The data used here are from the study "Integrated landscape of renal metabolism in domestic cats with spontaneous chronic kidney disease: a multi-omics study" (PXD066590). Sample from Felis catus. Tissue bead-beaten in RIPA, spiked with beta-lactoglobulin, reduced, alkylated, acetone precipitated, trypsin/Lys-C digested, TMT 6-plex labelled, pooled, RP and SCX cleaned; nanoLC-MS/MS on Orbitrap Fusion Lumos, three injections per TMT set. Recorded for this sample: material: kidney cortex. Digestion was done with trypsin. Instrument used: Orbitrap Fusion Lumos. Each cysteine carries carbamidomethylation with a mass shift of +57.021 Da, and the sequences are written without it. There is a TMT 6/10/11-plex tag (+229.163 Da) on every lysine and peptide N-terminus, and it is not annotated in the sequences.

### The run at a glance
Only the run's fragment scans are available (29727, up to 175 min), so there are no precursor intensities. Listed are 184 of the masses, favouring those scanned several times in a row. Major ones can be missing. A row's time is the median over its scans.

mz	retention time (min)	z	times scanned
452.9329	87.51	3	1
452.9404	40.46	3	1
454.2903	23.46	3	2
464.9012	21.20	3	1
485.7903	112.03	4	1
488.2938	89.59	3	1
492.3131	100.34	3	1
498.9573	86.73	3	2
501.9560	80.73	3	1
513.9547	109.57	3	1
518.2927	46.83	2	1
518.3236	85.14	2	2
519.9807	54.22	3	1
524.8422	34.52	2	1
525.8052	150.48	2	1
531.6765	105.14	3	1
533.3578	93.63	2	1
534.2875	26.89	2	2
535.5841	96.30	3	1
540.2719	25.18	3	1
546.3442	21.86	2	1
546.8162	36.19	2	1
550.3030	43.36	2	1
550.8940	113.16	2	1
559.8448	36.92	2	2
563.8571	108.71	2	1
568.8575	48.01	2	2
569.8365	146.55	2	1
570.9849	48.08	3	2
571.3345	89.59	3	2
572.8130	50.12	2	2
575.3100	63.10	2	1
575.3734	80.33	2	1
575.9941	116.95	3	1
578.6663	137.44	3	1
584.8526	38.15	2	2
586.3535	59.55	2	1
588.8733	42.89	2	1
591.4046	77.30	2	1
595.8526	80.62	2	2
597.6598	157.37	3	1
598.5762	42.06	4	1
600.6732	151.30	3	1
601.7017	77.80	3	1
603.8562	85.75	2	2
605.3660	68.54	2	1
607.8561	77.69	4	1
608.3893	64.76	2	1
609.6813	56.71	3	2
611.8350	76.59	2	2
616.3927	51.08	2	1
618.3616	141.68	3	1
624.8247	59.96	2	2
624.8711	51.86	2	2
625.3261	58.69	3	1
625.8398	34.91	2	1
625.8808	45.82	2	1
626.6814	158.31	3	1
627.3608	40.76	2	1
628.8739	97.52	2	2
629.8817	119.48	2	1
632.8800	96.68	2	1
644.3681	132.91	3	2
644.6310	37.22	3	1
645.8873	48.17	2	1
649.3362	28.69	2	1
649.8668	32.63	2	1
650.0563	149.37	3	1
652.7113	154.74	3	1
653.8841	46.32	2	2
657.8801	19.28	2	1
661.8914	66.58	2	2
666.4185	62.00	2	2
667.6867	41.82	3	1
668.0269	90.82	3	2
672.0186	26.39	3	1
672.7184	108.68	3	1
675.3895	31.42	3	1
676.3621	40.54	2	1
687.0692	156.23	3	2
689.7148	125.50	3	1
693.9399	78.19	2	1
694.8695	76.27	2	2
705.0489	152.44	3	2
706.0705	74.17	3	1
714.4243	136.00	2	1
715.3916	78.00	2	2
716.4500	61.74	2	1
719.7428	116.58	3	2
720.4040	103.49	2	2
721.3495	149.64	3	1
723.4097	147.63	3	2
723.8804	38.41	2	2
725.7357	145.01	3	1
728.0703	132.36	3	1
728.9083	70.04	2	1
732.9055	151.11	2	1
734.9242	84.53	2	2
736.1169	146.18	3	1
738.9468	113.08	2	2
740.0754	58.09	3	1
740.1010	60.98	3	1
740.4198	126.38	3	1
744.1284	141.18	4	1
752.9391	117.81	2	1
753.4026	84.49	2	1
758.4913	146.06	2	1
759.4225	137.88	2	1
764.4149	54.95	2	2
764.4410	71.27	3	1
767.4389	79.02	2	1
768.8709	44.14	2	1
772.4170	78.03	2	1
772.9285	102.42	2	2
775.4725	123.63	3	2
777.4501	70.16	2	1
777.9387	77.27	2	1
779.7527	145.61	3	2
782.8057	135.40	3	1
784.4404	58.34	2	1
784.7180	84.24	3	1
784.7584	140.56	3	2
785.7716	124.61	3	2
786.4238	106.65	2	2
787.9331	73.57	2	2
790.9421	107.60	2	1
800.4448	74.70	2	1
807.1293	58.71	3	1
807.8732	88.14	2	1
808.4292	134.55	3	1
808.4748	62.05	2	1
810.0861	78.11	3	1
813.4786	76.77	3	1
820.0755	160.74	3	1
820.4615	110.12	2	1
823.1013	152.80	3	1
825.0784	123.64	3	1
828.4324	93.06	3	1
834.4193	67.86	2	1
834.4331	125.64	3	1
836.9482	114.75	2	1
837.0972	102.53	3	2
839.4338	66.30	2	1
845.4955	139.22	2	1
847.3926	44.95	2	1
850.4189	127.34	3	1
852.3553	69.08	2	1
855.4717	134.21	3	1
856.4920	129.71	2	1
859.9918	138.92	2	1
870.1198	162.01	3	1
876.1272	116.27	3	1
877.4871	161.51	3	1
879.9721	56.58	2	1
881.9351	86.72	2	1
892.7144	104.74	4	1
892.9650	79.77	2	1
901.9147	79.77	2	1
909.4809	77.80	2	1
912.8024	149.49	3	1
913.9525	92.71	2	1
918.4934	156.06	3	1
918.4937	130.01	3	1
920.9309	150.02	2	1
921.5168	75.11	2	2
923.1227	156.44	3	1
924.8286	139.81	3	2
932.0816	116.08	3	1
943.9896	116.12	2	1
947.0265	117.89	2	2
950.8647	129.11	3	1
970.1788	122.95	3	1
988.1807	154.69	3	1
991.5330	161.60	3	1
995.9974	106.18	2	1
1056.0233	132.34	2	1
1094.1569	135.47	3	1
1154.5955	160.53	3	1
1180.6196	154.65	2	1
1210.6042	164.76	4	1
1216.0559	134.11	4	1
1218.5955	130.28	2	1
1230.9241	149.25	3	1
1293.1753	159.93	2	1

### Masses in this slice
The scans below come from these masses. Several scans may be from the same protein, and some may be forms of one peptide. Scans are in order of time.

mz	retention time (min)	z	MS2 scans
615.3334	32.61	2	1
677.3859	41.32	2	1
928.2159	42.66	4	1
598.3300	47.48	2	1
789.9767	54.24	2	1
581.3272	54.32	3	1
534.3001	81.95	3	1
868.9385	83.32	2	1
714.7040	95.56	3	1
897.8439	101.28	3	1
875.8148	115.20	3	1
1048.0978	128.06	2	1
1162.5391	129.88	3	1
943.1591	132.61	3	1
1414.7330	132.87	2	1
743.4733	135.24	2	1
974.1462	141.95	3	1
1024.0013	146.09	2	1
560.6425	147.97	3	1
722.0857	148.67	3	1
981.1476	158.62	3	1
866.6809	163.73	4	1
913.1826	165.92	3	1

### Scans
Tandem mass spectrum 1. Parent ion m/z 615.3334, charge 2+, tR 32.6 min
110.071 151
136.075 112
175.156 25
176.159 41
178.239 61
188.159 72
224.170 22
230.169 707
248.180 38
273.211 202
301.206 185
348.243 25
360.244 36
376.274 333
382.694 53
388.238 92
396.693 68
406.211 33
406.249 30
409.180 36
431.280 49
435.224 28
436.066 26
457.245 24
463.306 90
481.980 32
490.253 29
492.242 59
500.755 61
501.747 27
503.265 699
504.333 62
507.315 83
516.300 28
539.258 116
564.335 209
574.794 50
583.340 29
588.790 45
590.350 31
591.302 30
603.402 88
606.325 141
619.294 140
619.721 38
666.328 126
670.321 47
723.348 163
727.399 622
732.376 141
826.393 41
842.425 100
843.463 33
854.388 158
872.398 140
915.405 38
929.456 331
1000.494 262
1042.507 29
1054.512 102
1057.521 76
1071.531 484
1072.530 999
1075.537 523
Assignments:
  136.075 Y immonium
  230.169 tag ion
  273.211 a1
  301.206 b1
  360.244 a2
  376.274 y1
  388.238 b2
  503.265 b3
  507.315 y2
  564.335 y3
  606.325 parent-H2O 2+
  666.328 b4
  723.348 b5
  727.399 y4
  826.393 a6
  842.425 y5
  854.388 b6
  929.456 y6
Peptide matches:
1. ASDYGMK | 0.99
From: Malectin domain-containing protein (MLEC, A0ABI7YKU8)

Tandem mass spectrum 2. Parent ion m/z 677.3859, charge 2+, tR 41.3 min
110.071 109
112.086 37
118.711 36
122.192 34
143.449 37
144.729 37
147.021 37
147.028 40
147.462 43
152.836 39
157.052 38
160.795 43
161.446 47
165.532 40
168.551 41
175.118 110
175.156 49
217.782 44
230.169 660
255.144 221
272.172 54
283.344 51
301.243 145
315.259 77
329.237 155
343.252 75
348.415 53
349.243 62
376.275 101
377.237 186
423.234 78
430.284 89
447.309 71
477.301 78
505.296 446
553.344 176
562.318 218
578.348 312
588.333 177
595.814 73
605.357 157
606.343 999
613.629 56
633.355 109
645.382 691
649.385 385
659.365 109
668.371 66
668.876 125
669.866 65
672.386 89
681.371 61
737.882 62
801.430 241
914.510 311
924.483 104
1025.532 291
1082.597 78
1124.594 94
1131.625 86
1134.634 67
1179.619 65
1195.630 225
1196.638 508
Assignments:
  112.086 R-NH3 immonium
  175.118 y1
  230.169 tag ion
  255.144 y2-NH3
  272.172 y2
  301.243 a1
  329.237 b1
  423.234 y4-NH3
  430.284 b2
  553.344 y5
  668.876 parent-NH3 2+
  672.386 b5
  801.430 b6
  914.510 b7
  924.483 y9
  1025.532 y10
  1082.597 b9
Peptide matches:
1. VTGNAELPAPR | 0.99
From: Amine oxidase domain-containing protein (PAOX, A0ABI7X9X9)

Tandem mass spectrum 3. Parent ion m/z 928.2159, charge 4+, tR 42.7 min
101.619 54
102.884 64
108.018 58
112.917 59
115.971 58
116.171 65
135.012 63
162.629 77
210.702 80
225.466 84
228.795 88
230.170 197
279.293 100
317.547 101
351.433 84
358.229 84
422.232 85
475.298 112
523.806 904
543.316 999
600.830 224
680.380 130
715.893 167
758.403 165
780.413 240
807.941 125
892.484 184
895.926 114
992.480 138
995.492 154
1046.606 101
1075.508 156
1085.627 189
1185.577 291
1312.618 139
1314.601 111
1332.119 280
Assignments:
  230.170 tag ion
  523.806 b5 2+
  543.316 y8 2+
  600.830 y9 2+
  680.380 b9 2+
  715.893 b10 2+
  758.403 y12 2+
  780.413 b11 2+
  807.941 y13 2+
  995.492 y16 2+
  1046.606 b5
  1075.508 y17 2+
  1085.627 y8
  1312.618 b20 2+
  1332.119 y23 2+
Peptide matches:
1. CIAKN(deam)GAGQAECSCQVTVDDAPARENAK picked at isotope +1 | 0.90
From: Myosin light chain kinase, smooth muscle (MYLK, A0ABI7XTJ0)

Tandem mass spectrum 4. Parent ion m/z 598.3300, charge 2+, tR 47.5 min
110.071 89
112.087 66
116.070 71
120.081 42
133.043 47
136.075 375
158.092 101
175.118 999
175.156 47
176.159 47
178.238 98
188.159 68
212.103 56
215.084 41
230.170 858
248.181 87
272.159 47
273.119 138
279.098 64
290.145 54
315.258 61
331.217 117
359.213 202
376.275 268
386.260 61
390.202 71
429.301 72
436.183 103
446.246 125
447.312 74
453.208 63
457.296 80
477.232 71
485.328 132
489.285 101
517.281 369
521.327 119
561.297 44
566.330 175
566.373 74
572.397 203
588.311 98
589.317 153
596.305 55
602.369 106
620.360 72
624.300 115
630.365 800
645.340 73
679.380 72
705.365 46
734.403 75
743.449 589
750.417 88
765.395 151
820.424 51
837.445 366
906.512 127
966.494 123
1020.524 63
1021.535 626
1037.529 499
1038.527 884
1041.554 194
Assignments:
  112.087 R-NH3 immonium
  136.075 Y immonium
  158.092 y1-NH3
  175.118 y1
  230.170 tag ion
  272.159 SAL internal
  273.119 y2-NH3
  279.098 YD internal
  290.145 y2
  331.217 a1
  359.213 b1
  436.183 y3-NH3
  446.246 b2
  453.208 y3
  489.285 a3
  517.281 b3
  602.369 a4
  630.365 b4
  679.380 y5
  743.449 b5
  750.417 y6
  820.424 y7-NH3
  837.445 y7
  906.512 b6
  1021.535 b7
Peptide matches:
1. ESALLYDR | 0.99
From: Aminopeptidase N (ANPEP, P79171)

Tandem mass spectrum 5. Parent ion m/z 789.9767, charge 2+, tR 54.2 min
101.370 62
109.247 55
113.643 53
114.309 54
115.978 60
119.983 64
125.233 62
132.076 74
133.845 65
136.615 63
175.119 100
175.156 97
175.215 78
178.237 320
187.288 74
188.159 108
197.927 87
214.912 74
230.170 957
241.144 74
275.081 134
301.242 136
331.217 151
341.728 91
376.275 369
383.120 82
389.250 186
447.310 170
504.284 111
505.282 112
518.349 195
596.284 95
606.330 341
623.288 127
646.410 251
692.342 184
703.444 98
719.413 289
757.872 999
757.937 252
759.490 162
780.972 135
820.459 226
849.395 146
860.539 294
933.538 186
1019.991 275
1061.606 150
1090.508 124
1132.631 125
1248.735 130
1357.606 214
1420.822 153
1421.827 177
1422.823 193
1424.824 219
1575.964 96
Assignments:
  230.170 tag ion
  331.217 b1
  376.275 y1
  447.310 y2
  505.282 b3
  518.349 y3
  606.330 b4
  646.410 y4
  719.413 b5
  759.490 y5
  780.972 parent-H2O 2+
  820.459 b6
  860.539 y6
  933.538 b7
  1061.606 b8
  1132.631 b9
  1248.735 y10
Peptide matches:
1. TSSTITLQAAK | 0.99
From: Myosin light chain kinase, smooth muscle (MYLK, A0ABI7XTJ0)

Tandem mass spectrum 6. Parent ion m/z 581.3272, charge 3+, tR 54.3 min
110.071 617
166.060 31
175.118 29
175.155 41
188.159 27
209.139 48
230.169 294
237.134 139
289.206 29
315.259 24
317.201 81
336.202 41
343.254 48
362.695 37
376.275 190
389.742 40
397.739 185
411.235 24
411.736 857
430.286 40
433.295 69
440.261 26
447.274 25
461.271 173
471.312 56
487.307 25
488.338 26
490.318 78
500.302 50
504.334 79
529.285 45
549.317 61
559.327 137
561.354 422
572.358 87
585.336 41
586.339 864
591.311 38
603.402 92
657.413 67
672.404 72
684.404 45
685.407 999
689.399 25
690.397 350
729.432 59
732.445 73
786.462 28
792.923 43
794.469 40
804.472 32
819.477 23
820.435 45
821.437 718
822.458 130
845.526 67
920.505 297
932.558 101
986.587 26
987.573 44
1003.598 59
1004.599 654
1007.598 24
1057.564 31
Assignments:
  110.071 H immonium
  209.139 VH-CO internal
  230.169 tag ion
  237.134 VH internal
  315.259 a1
  336.202 VHV internal
  343.254 b1
  376.275 y1
  411.736 b5 2+
  461.271 b6 2+
  471.312 b2
  487.307 y2-NH3
  504.334 y2
  529.285 y7 2+
  561.354 y3
  586.339 b3
  591.311 b8 2+
  657.413 a4
  685.407 b4
  690.397 y4
  794.469 a5
  821.437 y5
  822.458 b5
  920.505 y6
  1057.564 y7
Peptide matches:
1. LQDVHVMEGQK | 0.99
From: Myosin light chain kinase, smooth muscle (MYLK, A0ABI7XTJ0)

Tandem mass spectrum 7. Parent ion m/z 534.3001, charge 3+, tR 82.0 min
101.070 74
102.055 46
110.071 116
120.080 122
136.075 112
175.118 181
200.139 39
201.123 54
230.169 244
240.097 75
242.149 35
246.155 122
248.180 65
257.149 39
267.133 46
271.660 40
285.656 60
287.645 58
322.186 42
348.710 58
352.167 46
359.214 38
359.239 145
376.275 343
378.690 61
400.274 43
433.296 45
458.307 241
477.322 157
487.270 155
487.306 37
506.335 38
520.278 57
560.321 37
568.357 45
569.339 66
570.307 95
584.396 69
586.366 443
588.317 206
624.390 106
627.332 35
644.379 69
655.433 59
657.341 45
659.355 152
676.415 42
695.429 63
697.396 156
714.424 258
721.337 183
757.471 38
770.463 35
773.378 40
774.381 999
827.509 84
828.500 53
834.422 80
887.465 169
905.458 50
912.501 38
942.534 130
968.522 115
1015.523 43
Assignments:
  101.070 Q immonium
  102.055 E immonium
  175.118 y1
  230.169 tag ion
  242.149 LQ internal
  246.155 y2
  359.214 b1
  359.239 y3
  458.307 y4
  487.270 b2
  560.321 a3
  569.339 y5-NH3
  570.307 b3-H2O
  586.366 y5
  588.317 b3
  659.355 b4
  697.396 y6-NH3
  714.424 y6
  774.381 b5
  827.509 y7
  887.465 b6
  942.534 y8
  1015.523 b7
Peptide matches:
1. EQTADLQQVLAR | 0.99
From: Serine/threonine-protein phosphatase CPPED1 (CPPED1, A0ABI7WIN5)

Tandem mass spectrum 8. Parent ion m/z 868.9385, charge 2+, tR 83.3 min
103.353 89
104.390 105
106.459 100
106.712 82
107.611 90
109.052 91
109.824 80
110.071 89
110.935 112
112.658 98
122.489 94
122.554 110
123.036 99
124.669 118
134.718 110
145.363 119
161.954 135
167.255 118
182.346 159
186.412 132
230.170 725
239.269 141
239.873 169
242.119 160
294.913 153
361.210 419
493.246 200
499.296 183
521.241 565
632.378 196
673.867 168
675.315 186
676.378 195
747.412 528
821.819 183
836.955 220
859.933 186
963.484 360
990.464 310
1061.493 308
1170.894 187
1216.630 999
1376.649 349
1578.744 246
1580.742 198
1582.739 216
Assignments:
  230.170 tag ion
  361.210 b1
  493.246 a2
  521.241 b2
  675.315 b4
  676.378 y6
  747.412 y7
  859.933 parent-H2O 2+
  963.484 y9
  990.464 b7
  1061.493 b8
  1216.630 y12
  1376.649 y13
Peptide matches:
1. MCPGVSEAPALYGR | 0.90
From: MAS related GPR family member F (MRGPRF, A0ABI8ASK3)

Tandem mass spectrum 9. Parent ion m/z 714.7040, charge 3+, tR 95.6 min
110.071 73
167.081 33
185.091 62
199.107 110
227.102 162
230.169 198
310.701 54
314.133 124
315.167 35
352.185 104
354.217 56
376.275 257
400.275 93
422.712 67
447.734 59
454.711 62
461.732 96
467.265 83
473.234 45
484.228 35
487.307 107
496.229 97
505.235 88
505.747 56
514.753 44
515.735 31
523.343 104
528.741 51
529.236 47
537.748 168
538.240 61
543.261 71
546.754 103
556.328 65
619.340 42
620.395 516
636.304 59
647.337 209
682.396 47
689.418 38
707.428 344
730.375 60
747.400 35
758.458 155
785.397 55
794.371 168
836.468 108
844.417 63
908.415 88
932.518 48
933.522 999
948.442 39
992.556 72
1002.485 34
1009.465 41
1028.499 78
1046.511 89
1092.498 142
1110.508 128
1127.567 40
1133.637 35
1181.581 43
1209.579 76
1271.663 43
Assignments:
  167.081 SP-H2O internal
  185.091 SP internal
  199.107 PE-CO internal
  227.102 PE internal
  230.169 tag ion
  310.701 y3 2+
  314.133 PES internal
  354.217 y4 2+
  376.275 y1
  400.275 b2
  467.265 y6 2+
  487.307 b3
  523.343 y2
  619.340 a4
  620.395 y3
  647.337 b4
  689.418 y4-H2O
  707.428 y4
  730.375 b5-CH4SO
  794.371 b5
  836.468 y5
  844.417 b6-CH4SO
  908.415 b6
  933.522 y6
  1009.465 b7
  1046.511 b8-CH4SO
  1092.498 b8-H2O
  1110.508 b8
  1133.637 y8
  1181.581 a9
  1209.579 b9
Peptide matches:
1. GISCM(ox)NTTVPESPFK | 0.99
From: inorganic diphosphatase (PPA1, A0ABI7YW96)

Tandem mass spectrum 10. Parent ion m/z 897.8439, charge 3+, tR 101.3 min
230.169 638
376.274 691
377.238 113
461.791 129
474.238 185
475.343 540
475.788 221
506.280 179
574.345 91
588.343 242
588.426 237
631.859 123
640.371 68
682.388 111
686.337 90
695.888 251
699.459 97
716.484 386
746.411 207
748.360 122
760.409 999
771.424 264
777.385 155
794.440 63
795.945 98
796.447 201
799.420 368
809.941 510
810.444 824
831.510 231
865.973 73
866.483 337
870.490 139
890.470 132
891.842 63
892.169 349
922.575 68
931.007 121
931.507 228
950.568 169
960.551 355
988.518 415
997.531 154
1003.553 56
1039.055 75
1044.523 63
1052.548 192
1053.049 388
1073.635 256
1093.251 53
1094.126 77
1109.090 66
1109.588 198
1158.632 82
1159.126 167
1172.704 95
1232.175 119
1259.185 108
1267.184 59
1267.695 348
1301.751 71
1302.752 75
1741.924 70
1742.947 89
Assignments:
  230.169 tag ion
  376.274 y1
  377.238 b1
  475.343 y2
  475.788 b4 2+
  506.280 b2
  588.343 b6 2+
  588.426 y3
  631.859 b7 2+
  695.888 b8 2+
  699.459 y4-NH3
  716.484 y4
  760.409 b9 2+
  809.941 b10 2+
  810.444 b10 2+ 13C
  831.510 y5
  866.483 b11 2+
  891.842 parent-H2O 3+
  892.169 parent-NH3 3+
  922.575 a4
  931.007 b12 2+
  931.507 b12 2+ 13C
  950.568 b4
  960.551 y6
  988.518 b13 2+
  1052.548 b14 2+
  1053.049 b14 2+ 13C
  1073.635 y7
  1109.090 b15 2+
  1158.632 b16 2+
  1159.126 b16 2+ 13C
  1172.704 y8
  1301.751 y9
  1302.752 y9 13C
Peptide matches:
1. FESKPQSQEVIEDQIVK | 0.99
From: Myosin light chain kinase, smooth muscle (MYLK, A0ABI7XTJ0)

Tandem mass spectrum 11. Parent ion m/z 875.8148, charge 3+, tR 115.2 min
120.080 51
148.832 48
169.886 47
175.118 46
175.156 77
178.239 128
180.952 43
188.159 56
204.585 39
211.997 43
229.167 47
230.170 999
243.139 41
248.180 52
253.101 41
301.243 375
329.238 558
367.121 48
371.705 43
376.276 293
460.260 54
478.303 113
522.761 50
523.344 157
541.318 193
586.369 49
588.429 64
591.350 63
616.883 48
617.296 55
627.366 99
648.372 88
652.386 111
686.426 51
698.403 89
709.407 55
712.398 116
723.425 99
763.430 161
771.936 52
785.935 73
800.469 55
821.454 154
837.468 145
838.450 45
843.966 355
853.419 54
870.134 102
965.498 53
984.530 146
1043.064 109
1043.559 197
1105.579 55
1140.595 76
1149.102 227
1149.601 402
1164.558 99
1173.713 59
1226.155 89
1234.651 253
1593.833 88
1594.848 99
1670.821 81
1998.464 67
Assignments:
  120.080 F immonium
  230.170 tag ion
  301.243 a1
  329.238 b1
  376.276 y1
  478.303 b5 2+
  523.344 y2
  541.318 b3
  591.350 b7 2+
  627.366 PDGK internal
  648.372 b8 2+
  652.386 y3
  698.403 KPEN internal
  712.398 b9 2+
  723.425 y4
  785.935 b10 2+
  821.454 b11 2+
  837.468 y5
  870.134 parent-NH3 3+
  984.530 y6
  1043.064 y14 2+
  1043.559 y14 2+ 13C
  1140.595 y16-NH3 2+
  1149.102 y16 2+
  1149.601 y16 2+ 13C
Peptide matches:
1. VPDGKPENQFAFNAEFK | 0.99
From: inorganic diphosphatase (PPA1, A0ABI7YW96)

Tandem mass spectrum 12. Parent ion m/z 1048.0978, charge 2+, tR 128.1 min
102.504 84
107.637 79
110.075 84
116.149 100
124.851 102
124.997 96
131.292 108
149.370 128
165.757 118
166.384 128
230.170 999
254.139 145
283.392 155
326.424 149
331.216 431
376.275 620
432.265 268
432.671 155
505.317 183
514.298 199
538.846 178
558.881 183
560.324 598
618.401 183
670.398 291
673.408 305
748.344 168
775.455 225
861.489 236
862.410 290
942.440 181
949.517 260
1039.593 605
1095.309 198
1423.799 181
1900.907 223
Assignments:
  230.170 tag ion
  331.216 b1
  376.275 y1
  432.265 b2
  505.317 y2
  560.324 b3
  618.401 y3
  673.408 b4
  861.489 b6
  1039.593 parent-NH3 2+
Peptide matches:
1. TTQLTSSVLESTLEK | 0.99
From: PROP1-like PPR domain-containing protein (LRPPRC, A0ABI7XU63)

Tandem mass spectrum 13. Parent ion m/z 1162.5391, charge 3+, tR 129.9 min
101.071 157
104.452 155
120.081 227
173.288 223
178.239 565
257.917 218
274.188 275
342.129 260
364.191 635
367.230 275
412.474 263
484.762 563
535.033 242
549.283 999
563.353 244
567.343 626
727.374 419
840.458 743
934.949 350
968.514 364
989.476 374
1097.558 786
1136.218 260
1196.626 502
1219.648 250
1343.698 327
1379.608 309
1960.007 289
Assignments:
  101.071 Q immonium
  120.081 F immonium
  274.188 y2
  342.129 PED internal
  364.191 b4 2+
  367.230 b1
  484.762 b6 2+
  549.283 b7 2+
  567.343 b3
  727.374 b4
  840.458 b5
  968.514 b6
  989.476 y9
  1097.558 b7
  1196.626 b8
  1343.698 b9
  1379.608 y12
Peptide matches:
1. HSLCIQEVFPEDTGTYTCEAWNSAGEVR | 0.90
From: Myosin light chain kinase, smooth muscle (MYLK, A0ABI7XTJ0)

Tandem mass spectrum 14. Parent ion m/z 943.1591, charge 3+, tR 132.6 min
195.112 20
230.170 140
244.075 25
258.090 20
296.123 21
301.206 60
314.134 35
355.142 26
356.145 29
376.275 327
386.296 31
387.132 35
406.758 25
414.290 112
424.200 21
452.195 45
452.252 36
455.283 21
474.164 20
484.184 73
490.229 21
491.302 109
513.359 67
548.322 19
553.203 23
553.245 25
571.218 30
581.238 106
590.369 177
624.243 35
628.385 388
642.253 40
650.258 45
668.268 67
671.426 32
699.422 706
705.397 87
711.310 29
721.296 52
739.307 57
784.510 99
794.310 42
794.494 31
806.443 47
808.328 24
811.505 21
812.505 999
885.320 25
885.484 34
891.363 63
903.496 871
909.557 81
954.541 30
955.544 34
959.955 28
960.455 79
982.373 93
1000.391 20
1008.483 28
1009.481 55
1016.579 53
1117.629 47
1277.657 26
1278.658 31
Assignments:
  195.112 PP internal
  230.170 tag ion
  258.090 PC internal
  296.123 PTD-H2O internal
  301.206 b1
  314.134 PTD internal
  355.142 PPC internal
  376.275 y1
  386.296 a2
  387.132 PCE internal
  414.290 b2
  452.195 PPPC internal
  452.252 y6 2+
  474.164 PCES internal
  484.184 PPCE internal
  491.302 y2
  513.359 b3
  571.218 PPCES internal
  581.238 PPPCE internal
  590.369 y3
  628.385 b4
  642.253 PPCESA internal
  668.268 PPPCES internal
  671.426 a5
  699.422 b5
  705.397 y4
  784.510 a6
  794.494 b6-H2O
  806.443 y5
  812.505 b6
  885.484 y6-H2O
  903.496 y6
  909.557 b7
  959.955 y15 2+
  1008.483 y16 2+
  1016.579 y7
  1117.629 y8
  1277.657 y9
  1278.658 y9 13C
Peptide matches:
1. AIVDALPPPCESACTIPTDVDK | 0.99
From: inorganic diphosphatase (PPA1, A0ABI7YW96)

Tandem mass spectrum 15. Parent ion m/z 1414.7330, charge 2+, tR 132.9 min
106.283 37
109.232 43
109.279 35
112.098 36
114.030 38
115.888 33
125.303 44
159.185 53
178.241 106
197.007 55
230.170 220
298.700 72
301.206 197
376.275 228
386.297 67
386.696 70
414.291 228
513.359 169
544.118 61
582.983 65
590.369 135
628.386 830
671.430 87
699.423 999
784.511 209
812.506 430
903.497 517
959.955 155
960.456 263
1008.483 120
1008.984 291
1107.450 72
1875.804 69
Assignments:
  230.170 tag ion
  301.206 b1
  376.275 y1
  386.297 a2
  414.291 b2
  513.359 b3
  590.369 y3
  628.386 b4
  671.430 a5
  699.423 b5
  784.511 a6
  812.506 b6
  903.497 y6
  959.955 y15 2+
  960.456 y15 2+ 13C
  1008.483 y16 2+
  1008.984 y16 2+ 13C
Peptide matches:
1. AIVDALPPPCESACTIPTDVDK picked at isotope +1 | 0.90
From: inorganic diphosphatase (PPA1, A0ABI7YW96)

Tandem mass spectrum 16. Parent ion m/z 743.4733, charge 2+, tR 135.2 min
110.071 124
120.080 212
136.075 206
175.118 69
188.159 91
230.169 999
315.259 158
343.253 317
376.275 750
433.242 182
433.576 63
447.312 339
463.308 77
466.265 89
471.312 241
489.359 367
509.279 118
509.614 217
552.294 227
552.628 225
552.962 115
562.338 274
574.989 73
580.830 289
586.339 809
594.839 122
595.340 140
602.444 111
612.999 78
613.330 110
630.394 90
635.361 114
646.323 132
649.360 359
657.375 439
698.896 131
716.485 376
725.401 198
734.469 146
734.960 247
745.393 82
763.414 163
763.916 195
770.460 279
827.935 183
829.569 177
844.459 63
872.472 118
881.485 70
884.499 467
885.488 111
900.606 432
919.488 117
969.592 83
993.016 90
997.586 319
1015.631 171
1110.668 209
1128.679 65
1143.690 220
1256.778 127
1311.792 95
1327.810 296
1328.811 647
Assignments:
  230.169 tag ion
  315.259 a1
  343.253 b1
  376.275 y1
  471.312 b2
  489.359 y2
  586.339 b3
  602.444 y3
  657.375 b4
  716.485 y4
  734.469 parent-H2O 2+
  734.960 parent-NH3 2+
  770.460 b5
  829.569 y5
  884.499 b6
  900.606 y6
  969.592 a7
  997.586 b7
  1015.631 y7
  1110.668 b8
  1143.690 y8
Peptide matches:
1. LQDAINILK | 0.99
From: PROP1-like PPR domain-containing protein (LRPPRC, A0ABI7XU63)

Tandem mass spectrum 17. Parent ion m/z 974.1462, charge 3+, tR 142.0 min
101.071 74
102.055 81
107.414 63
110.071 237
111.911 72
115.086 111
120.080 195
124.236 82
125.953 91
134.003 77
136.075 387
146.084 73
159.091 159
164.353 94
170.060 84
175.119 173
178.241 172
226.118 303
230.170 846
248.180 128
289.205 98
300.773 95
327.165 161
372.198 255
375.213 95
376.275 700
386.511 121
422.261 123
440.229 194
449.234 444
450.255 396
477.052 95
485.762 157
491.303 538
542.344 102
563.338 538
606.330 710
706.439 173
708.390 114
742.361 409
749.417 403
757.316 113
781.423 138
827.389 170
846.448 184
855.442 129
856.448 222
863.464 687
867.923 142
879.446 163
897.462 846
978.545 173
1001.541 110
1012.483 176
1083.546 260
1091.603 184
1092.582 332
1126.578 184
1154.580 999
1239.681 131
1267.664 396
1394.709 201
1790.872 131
Assignments:
  101.071 Q immonium
  102.055 E immonium
  110.071 H immonium
  136.075 Y immonium
  159.091 W immonium
  226.118 PQ internal
  230.170 tag ion
  327.165 PQT internal
  372.198 y4 2+
  376.275 y1
  422.261 a2
  440.229 y6-H2O 2+
  449.234 y6 2+
  450.255 b2
  491.303 y2
  563.338 b3
  606.330 y3
  749.417 b4
  757.316 PQTWED internal
  827.389 y12 2+
  863.464 b5
  879.446 y6-H2O
  897.462 y6
  1012.483 y7
  1083.546 b7
  1154.580 b8
  1267.664 b9
Peptide matches:
1. GYIWNYGAIPQTWEDPGHN(deam)DK | 0.99
From: inorganic diphosphatase (PPA1, A0ABI7YW96)

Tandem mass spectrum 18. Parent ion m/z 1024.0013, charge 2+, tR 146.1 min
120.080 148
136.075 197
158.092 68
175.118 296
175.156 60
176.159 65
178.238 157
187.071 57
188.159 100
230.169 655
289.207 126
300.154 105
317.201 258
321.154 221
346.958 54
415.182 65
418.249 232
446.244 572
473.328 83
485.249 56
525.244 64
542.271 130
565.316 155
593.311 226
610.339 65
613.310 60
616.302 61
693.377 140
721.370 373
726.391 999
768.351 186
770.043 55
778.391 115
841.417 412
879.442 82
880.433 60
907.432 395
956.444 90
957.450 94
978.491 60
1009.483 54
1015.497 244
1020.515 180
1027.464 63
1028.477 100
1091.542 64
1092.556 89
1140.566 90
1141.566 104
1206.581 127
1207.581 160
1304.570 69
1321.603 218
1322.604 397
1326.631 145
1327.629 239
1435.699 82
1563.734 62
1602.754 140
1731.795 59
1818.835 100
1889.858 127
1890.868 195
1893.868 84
Assignments:
  120.080 F immonium
  136.075 Y immonium
  158.092 y1-NH3
  175.118 y1
  187.071 GE internal
  230.169 tag ion
  289.207 a1
  300.154 GEL internal
  317.201 b1
  321.154 y2-NH3
  415.182 LADD internal
  418.249 a2
  446.244 b2
  485.249 y3
  525.244 y4-NH3
  542.271 y4
  565.316 a3
  593.311 b3
  613.310 y5
  693.377 a4
  721.370 b4
  726.391 y6
  778.391 b5
  841.417 y7
  879.442 a6
  907.432 b6
  956.444 y8
  957.450 y8 13C
  1020.515 b7
  1140.566 y10
  1141.566 y10 13C
  1206.581 b9
  1207.581 b9 13C
  1304.570 b10-NH3
  1321.603 b10
  1326.631 y12
Peptide matches:
1. SEFQGELADDLAGFYR | 0.99
From: Aminopeptidase N (ANPEP, P79171)

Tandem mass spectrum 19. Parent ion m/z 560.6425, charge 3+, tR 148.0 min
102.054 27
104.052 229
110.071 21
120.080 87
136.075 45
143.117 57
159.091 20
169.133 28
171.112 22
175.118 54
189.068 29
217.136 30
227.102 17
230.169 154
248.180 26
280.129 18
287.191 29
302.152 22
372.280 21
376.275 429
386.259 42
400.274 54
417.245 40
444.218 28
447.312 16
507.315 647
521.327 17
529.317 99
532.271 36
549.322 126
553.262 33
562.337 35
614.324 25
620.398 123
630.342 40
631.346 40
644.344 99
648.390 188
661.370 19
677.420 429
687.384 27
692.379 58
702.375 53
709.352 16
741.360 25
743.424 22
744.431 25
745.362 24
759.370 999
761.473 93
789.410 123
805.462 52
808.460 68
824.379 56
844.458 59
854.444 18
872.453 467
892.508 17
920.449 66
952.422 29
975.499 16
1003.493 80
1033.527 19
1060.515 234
Assignments:
  102.054 E immonium
  104.052 M immonium
  143.117 GL-CO internal
  171.112 GL internal
  189.068 MG internal
  230.169 tag ion
  287.191 b1
  302.152 LMG internal
  372.280 a2
  376.275 y1
  400.274 b2
  507.315 y2
  529.317 b3
  620.398 y3
  644.344 b4
  677.420 y4
  741.360 b5-H2O
  759.370 b5
  808.460 y5
  844.458 a6
  854.444 b6-H2O
  872.453 b6
  975.499 a7
  1003.493 b7
  1060.515 b8
Peptide matches:
1. GIEDDLMGLMK | 0.99
From: Serine/threonine-protein phosphatase CPPED1 (CPPED1, A0ABI7WIN5)

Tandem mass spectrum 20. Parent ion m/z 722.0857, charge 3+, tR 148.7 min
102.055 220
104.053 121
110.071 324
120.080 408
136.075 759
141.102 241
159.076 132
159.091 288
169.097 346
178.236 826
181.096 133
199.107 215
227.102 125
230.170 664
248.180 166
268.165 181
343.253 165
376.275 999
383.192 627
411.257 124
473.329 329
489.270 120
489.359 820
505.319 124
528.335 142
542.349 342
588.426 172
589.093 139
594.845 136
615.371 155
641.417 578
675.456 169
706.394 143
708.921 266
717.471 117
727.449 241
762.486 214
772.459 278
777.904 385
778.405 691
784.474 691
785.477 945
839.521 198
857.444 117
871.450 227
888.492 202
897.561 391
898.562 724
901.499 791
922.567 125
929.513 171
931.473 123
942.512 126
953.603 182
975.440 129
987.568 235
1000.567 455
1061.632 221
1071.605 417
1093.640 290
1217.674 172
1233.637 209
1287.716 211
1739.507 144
Assignments:
  102.055 E immonium
  104.053 M immonium
  120.080 F immonium
  230.170 tag ion
  268.165 VAP internal
  376.275 y1
  489.359 y2
  542.349 b3
  588.426 y3
  641.417 b4
  675.456 y4
  762.486 y5
  772.459 b5
  901.499 b6
  1000.567 b7
  1071.605 b8
  1093.640 y8
Peptide matches:
1. QLAVMEVAPSFSSVLK | 0.98
From: Myosin light chain kinase, smooth muscle (MYLK, A0ABI7XTJ0)

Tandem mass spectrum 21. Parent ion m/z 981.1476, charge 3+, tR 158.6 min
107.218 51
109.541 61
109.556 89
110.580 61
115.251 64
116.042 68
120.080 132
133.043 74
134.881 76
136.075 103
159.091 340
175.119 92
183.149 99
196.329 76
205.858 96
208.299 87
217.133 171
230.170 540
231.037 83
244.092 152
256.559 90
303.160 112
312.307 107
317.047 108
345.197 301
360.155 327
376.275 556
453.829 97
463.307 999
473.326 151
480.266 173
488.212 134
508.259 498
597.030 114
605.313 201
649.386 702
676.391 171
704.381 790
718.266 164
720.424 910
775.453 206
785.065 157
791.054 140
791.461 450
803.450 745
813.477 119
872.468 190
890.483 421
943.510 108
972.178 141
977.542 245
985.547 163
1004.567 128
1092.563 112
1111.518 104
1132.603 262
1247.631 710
Assignments:
  120.080 F immonium
  136.075 Y immonium
  159.091 W immonium
  230.170 tag ion
  244.092 DQ internal
  345.197 b1
  360.155 DPF internal
  376.275 y1
  463.307 y2
  480.266 a2
  488.212 PFDQ internal
  508.259 b2
  605.313 b3
  649.386 y3
  676.391 a4
  704.381 b4
  718.266 PFDQDD internal
  720.424 y4
  775.453 a5
  791.461 y5
  803.450 b5
  872.468 b6-H2O
  890.483 b6
  977.542 y6
  985.547 b7-H2O
  1092.563 y7
  1132.603 b8
  1247.631 b9
Peptide matches:
1. DYPVVSIEDPFDQDDWAAWSK | 0.99
From: a variant or close relative of phosphopyruvate hydratase (ENO1, A0ABI8AHC4)

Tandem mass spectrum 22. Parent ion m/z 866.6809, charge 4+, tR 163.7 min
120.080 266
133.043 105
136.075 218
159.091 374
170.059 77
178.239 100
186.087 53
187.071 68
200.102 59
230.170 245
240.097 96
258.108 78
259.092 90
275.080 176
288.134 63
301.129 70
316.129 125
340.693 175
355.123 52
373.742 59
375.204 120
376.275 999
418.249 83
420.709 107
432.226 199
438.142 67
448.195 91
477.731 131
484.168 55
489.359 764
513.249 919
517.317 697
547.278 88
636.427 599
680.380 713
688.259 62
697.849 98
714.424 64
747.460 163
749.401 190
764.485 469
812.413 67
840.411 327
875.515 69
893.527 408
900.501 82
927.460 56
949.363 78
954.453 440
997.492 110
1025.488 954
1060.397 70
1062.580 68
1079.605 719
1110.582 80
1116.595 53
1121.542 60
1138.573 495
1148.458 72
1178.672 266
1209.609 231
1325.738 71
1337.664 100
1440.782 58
Assignments:
  120.080 F immonium
  133.043 C(cam) immonium
  136.075 Y immonium
  159.091 W immonium
  186.087 NA internal
  187.071 GE internal
  200.102 AQ internal
  230.170 tag ion
  240.097 EQ-H2O internal
  258.108 EQ internal
  259.092 EE internal
  275.080 CN internal
  288.134 EW-CO internal
  301.129 WN internal
  316.129 EW internal
  376.275 y1
  418.249 b2
  438.142 YCN internal
  448.195 WNF internal
  489.359 y2
  517.317 b3
  636.427 y3
  680.380 b4
  747.460 y4-NH3
  764.485 y4
  812.413 a5
  840.411 b5
  875.515 y5-H2O
  893.527 y5
  954.453 b6
  997.492 a7
  1025.488 b7
  1062.580 y6-NH3
  1079.605 y6
  1110.582 a8
  1121.542 b8-NH3
  1138.573 b8
  1178.672 y7
  1209.609 b9
  1325.738 y8
  1337.664 b10
Peptide matches:
1. STVYCNAIAQGGEEEWNFVWEQFLK | 0.99
From: Aminopeptidase N (ANPEP, P79171)

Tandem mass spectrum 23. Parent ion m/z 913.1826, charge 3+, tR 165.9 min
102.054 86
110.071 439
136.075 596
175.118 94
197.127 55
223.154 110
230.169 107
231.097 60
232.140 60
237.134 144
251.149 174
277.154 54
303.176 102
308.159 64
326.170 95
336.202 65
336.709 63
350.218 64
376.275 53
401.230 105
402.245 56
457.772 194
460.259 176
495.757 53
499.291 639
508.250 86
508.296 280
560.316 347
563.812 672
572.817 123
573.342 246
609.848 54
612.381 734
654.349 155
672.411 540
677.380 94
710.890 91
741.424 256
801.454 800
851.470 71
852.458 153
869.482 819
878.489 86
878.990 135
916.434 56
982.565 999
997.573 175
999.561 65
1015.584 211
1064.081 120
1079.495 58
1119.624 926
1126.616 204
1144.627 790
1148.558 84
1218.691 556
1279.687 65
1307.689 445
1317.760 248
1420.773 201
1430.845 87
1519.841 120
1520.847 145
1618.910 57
Assignments:
  102.054 E immonium
  110.071 H immonium
  136.075 Y immonium
  175.118 y1
  223.154 HL-CO internal
  230.169 tag ion
  231.097 TE internal
  232.140 y2
  237.134 VH internal
  251.149 HL internal
  277.154 YL internal
  303.176 y3
  336.202 VVH internal
  350.218 VHL internal
  402.245 y4
  460.259 b2
  508.250 HLQE internal
  560.316 y10 2+
  573.342 b3
  609.848 y11 2+
  612.381 y6
  672.411 b4
  741.424 y7
  801.454 b5
  851.470 y8-H2O
  852.458 y8-NH3
  869.482 y8
  878.489 b13 2+
  878.990 b13 2+ 13C
  982.565 y9
  997.573 b7-H2O
  1015.584 b7
  1119.624 y10
  1126.616 b8-H2O
  1144.627 b8
  1218.691 y11
  1279.687 a9
  1307.689 b9
  1317.760 y12
  1420.773 b10
  1430.845 y13
  1519.841 b11
  1520.847 b11 13C
  1618.910 b12
Peptide matches:
1. TELVELTEYLVVHLQEPLVAGR | 0.99
From: Aminopeptidase N (ANPEP, P79171)

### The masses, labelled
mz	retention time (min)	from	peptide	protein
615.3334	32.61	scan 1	ASDYGMK	MLEC
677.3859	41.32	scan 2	VTGNAELPAPR	PAOX
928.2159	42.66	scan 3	CIAKN(deam)GAGQAECSCQVTVDDAPARENAK picked at isotope +1	MYLK
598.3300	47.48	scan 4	ESALLYDR	ANPEP
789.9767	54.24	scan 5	TSSTITLQAAK	MYLK
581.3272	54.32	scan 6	LQDVHVMEGQK	MYLK
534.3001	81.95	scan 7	EQTADLQQVLAR	CPPED1
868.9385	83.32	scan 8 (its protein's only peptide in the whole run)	MCPGVSEAPALYGR	MRGPRF (rests on one peptide)
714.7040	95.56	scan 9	GISCM(ox)NTTVPESPFK	PPA1
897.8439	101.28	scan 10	FESKPQSQEVIEDQIVK	MYLK
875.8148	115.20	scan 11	VPDGKPENQFAFNAEFK	PPA1
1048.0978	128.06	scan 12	TTQLTSSVLESTLEK	LRPPRC
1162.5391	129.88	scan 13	HSLCIQEVFPEDTGTYTCEAWNSAGEVR	MYLK
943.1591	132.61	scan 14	AIVDALPPPCESACTIPTDVDK	PPA1
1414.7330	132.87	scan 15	AIVDALPPPCESACTIPTDVDK picked at isotope +1	PPA1
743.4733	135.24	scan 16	LQDAINILK	LRPPRC
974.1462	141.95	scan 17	GYIWNYGAIPQTWEDPGHN(deam)DK	PPA1
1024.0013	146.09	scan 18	SEFQGELADDLAGFYR	ANPEP
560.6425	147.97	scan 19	GIEDDLMGLMK	CPPED1
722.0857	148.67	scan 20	QLAVMEVAPSFSSVLK	MYLK
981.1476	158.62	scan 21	DYPVVSIEDPFDQDDWAAWSK	a variant or close relative of ENO1
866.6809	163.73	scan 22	STVYCNAIAQGGEEEWNFVWEQFLK	ANPEP
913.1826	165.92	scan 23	TELVELTEYLVVHLQEPLVAGR	ANPEP

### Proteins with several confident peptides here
- Scans 3, 5, 6, 10, 13 and 20: 6 peptides of Myosin light chain kinase, smooth muscle (MYLK, A0ABI7XTJ0). These scans cover residues 352-362, 427-443, 517-532, 689-716, 1235-1245 and 1301-1328 of its 2047 residues.
- Scans 4, 18, 22 and 23: 4 peptides of Aminopeptidase N (ANPEP, P79171). These scans cover residues 152-173, 179-194, 363-370 and 795-819 of its 967 residues.
- Scans 7 and 19: 2 peptides of Serine/threonine-protein phosphatase CPPED1 (CPPED1, A0ABI7WIN5). These scans cover residues 103-114 and 301-311 of its 313 residues.
- Scans 9, 11, 14, 15 and 17: 4 peptides of inorganic diphosphatase (PPA1, A0ABI7YW96). These scans cover residues 89-109, 195-211, 239-253 and 261-282 of its 289 residues.
- Scans 12 and 16: 2 peptides of PROP1-like PPR domain-containing protein (LRPPRC, A0ABI7XU63). These scans cover residues 666-680 and 774-782 of its 1404 residues.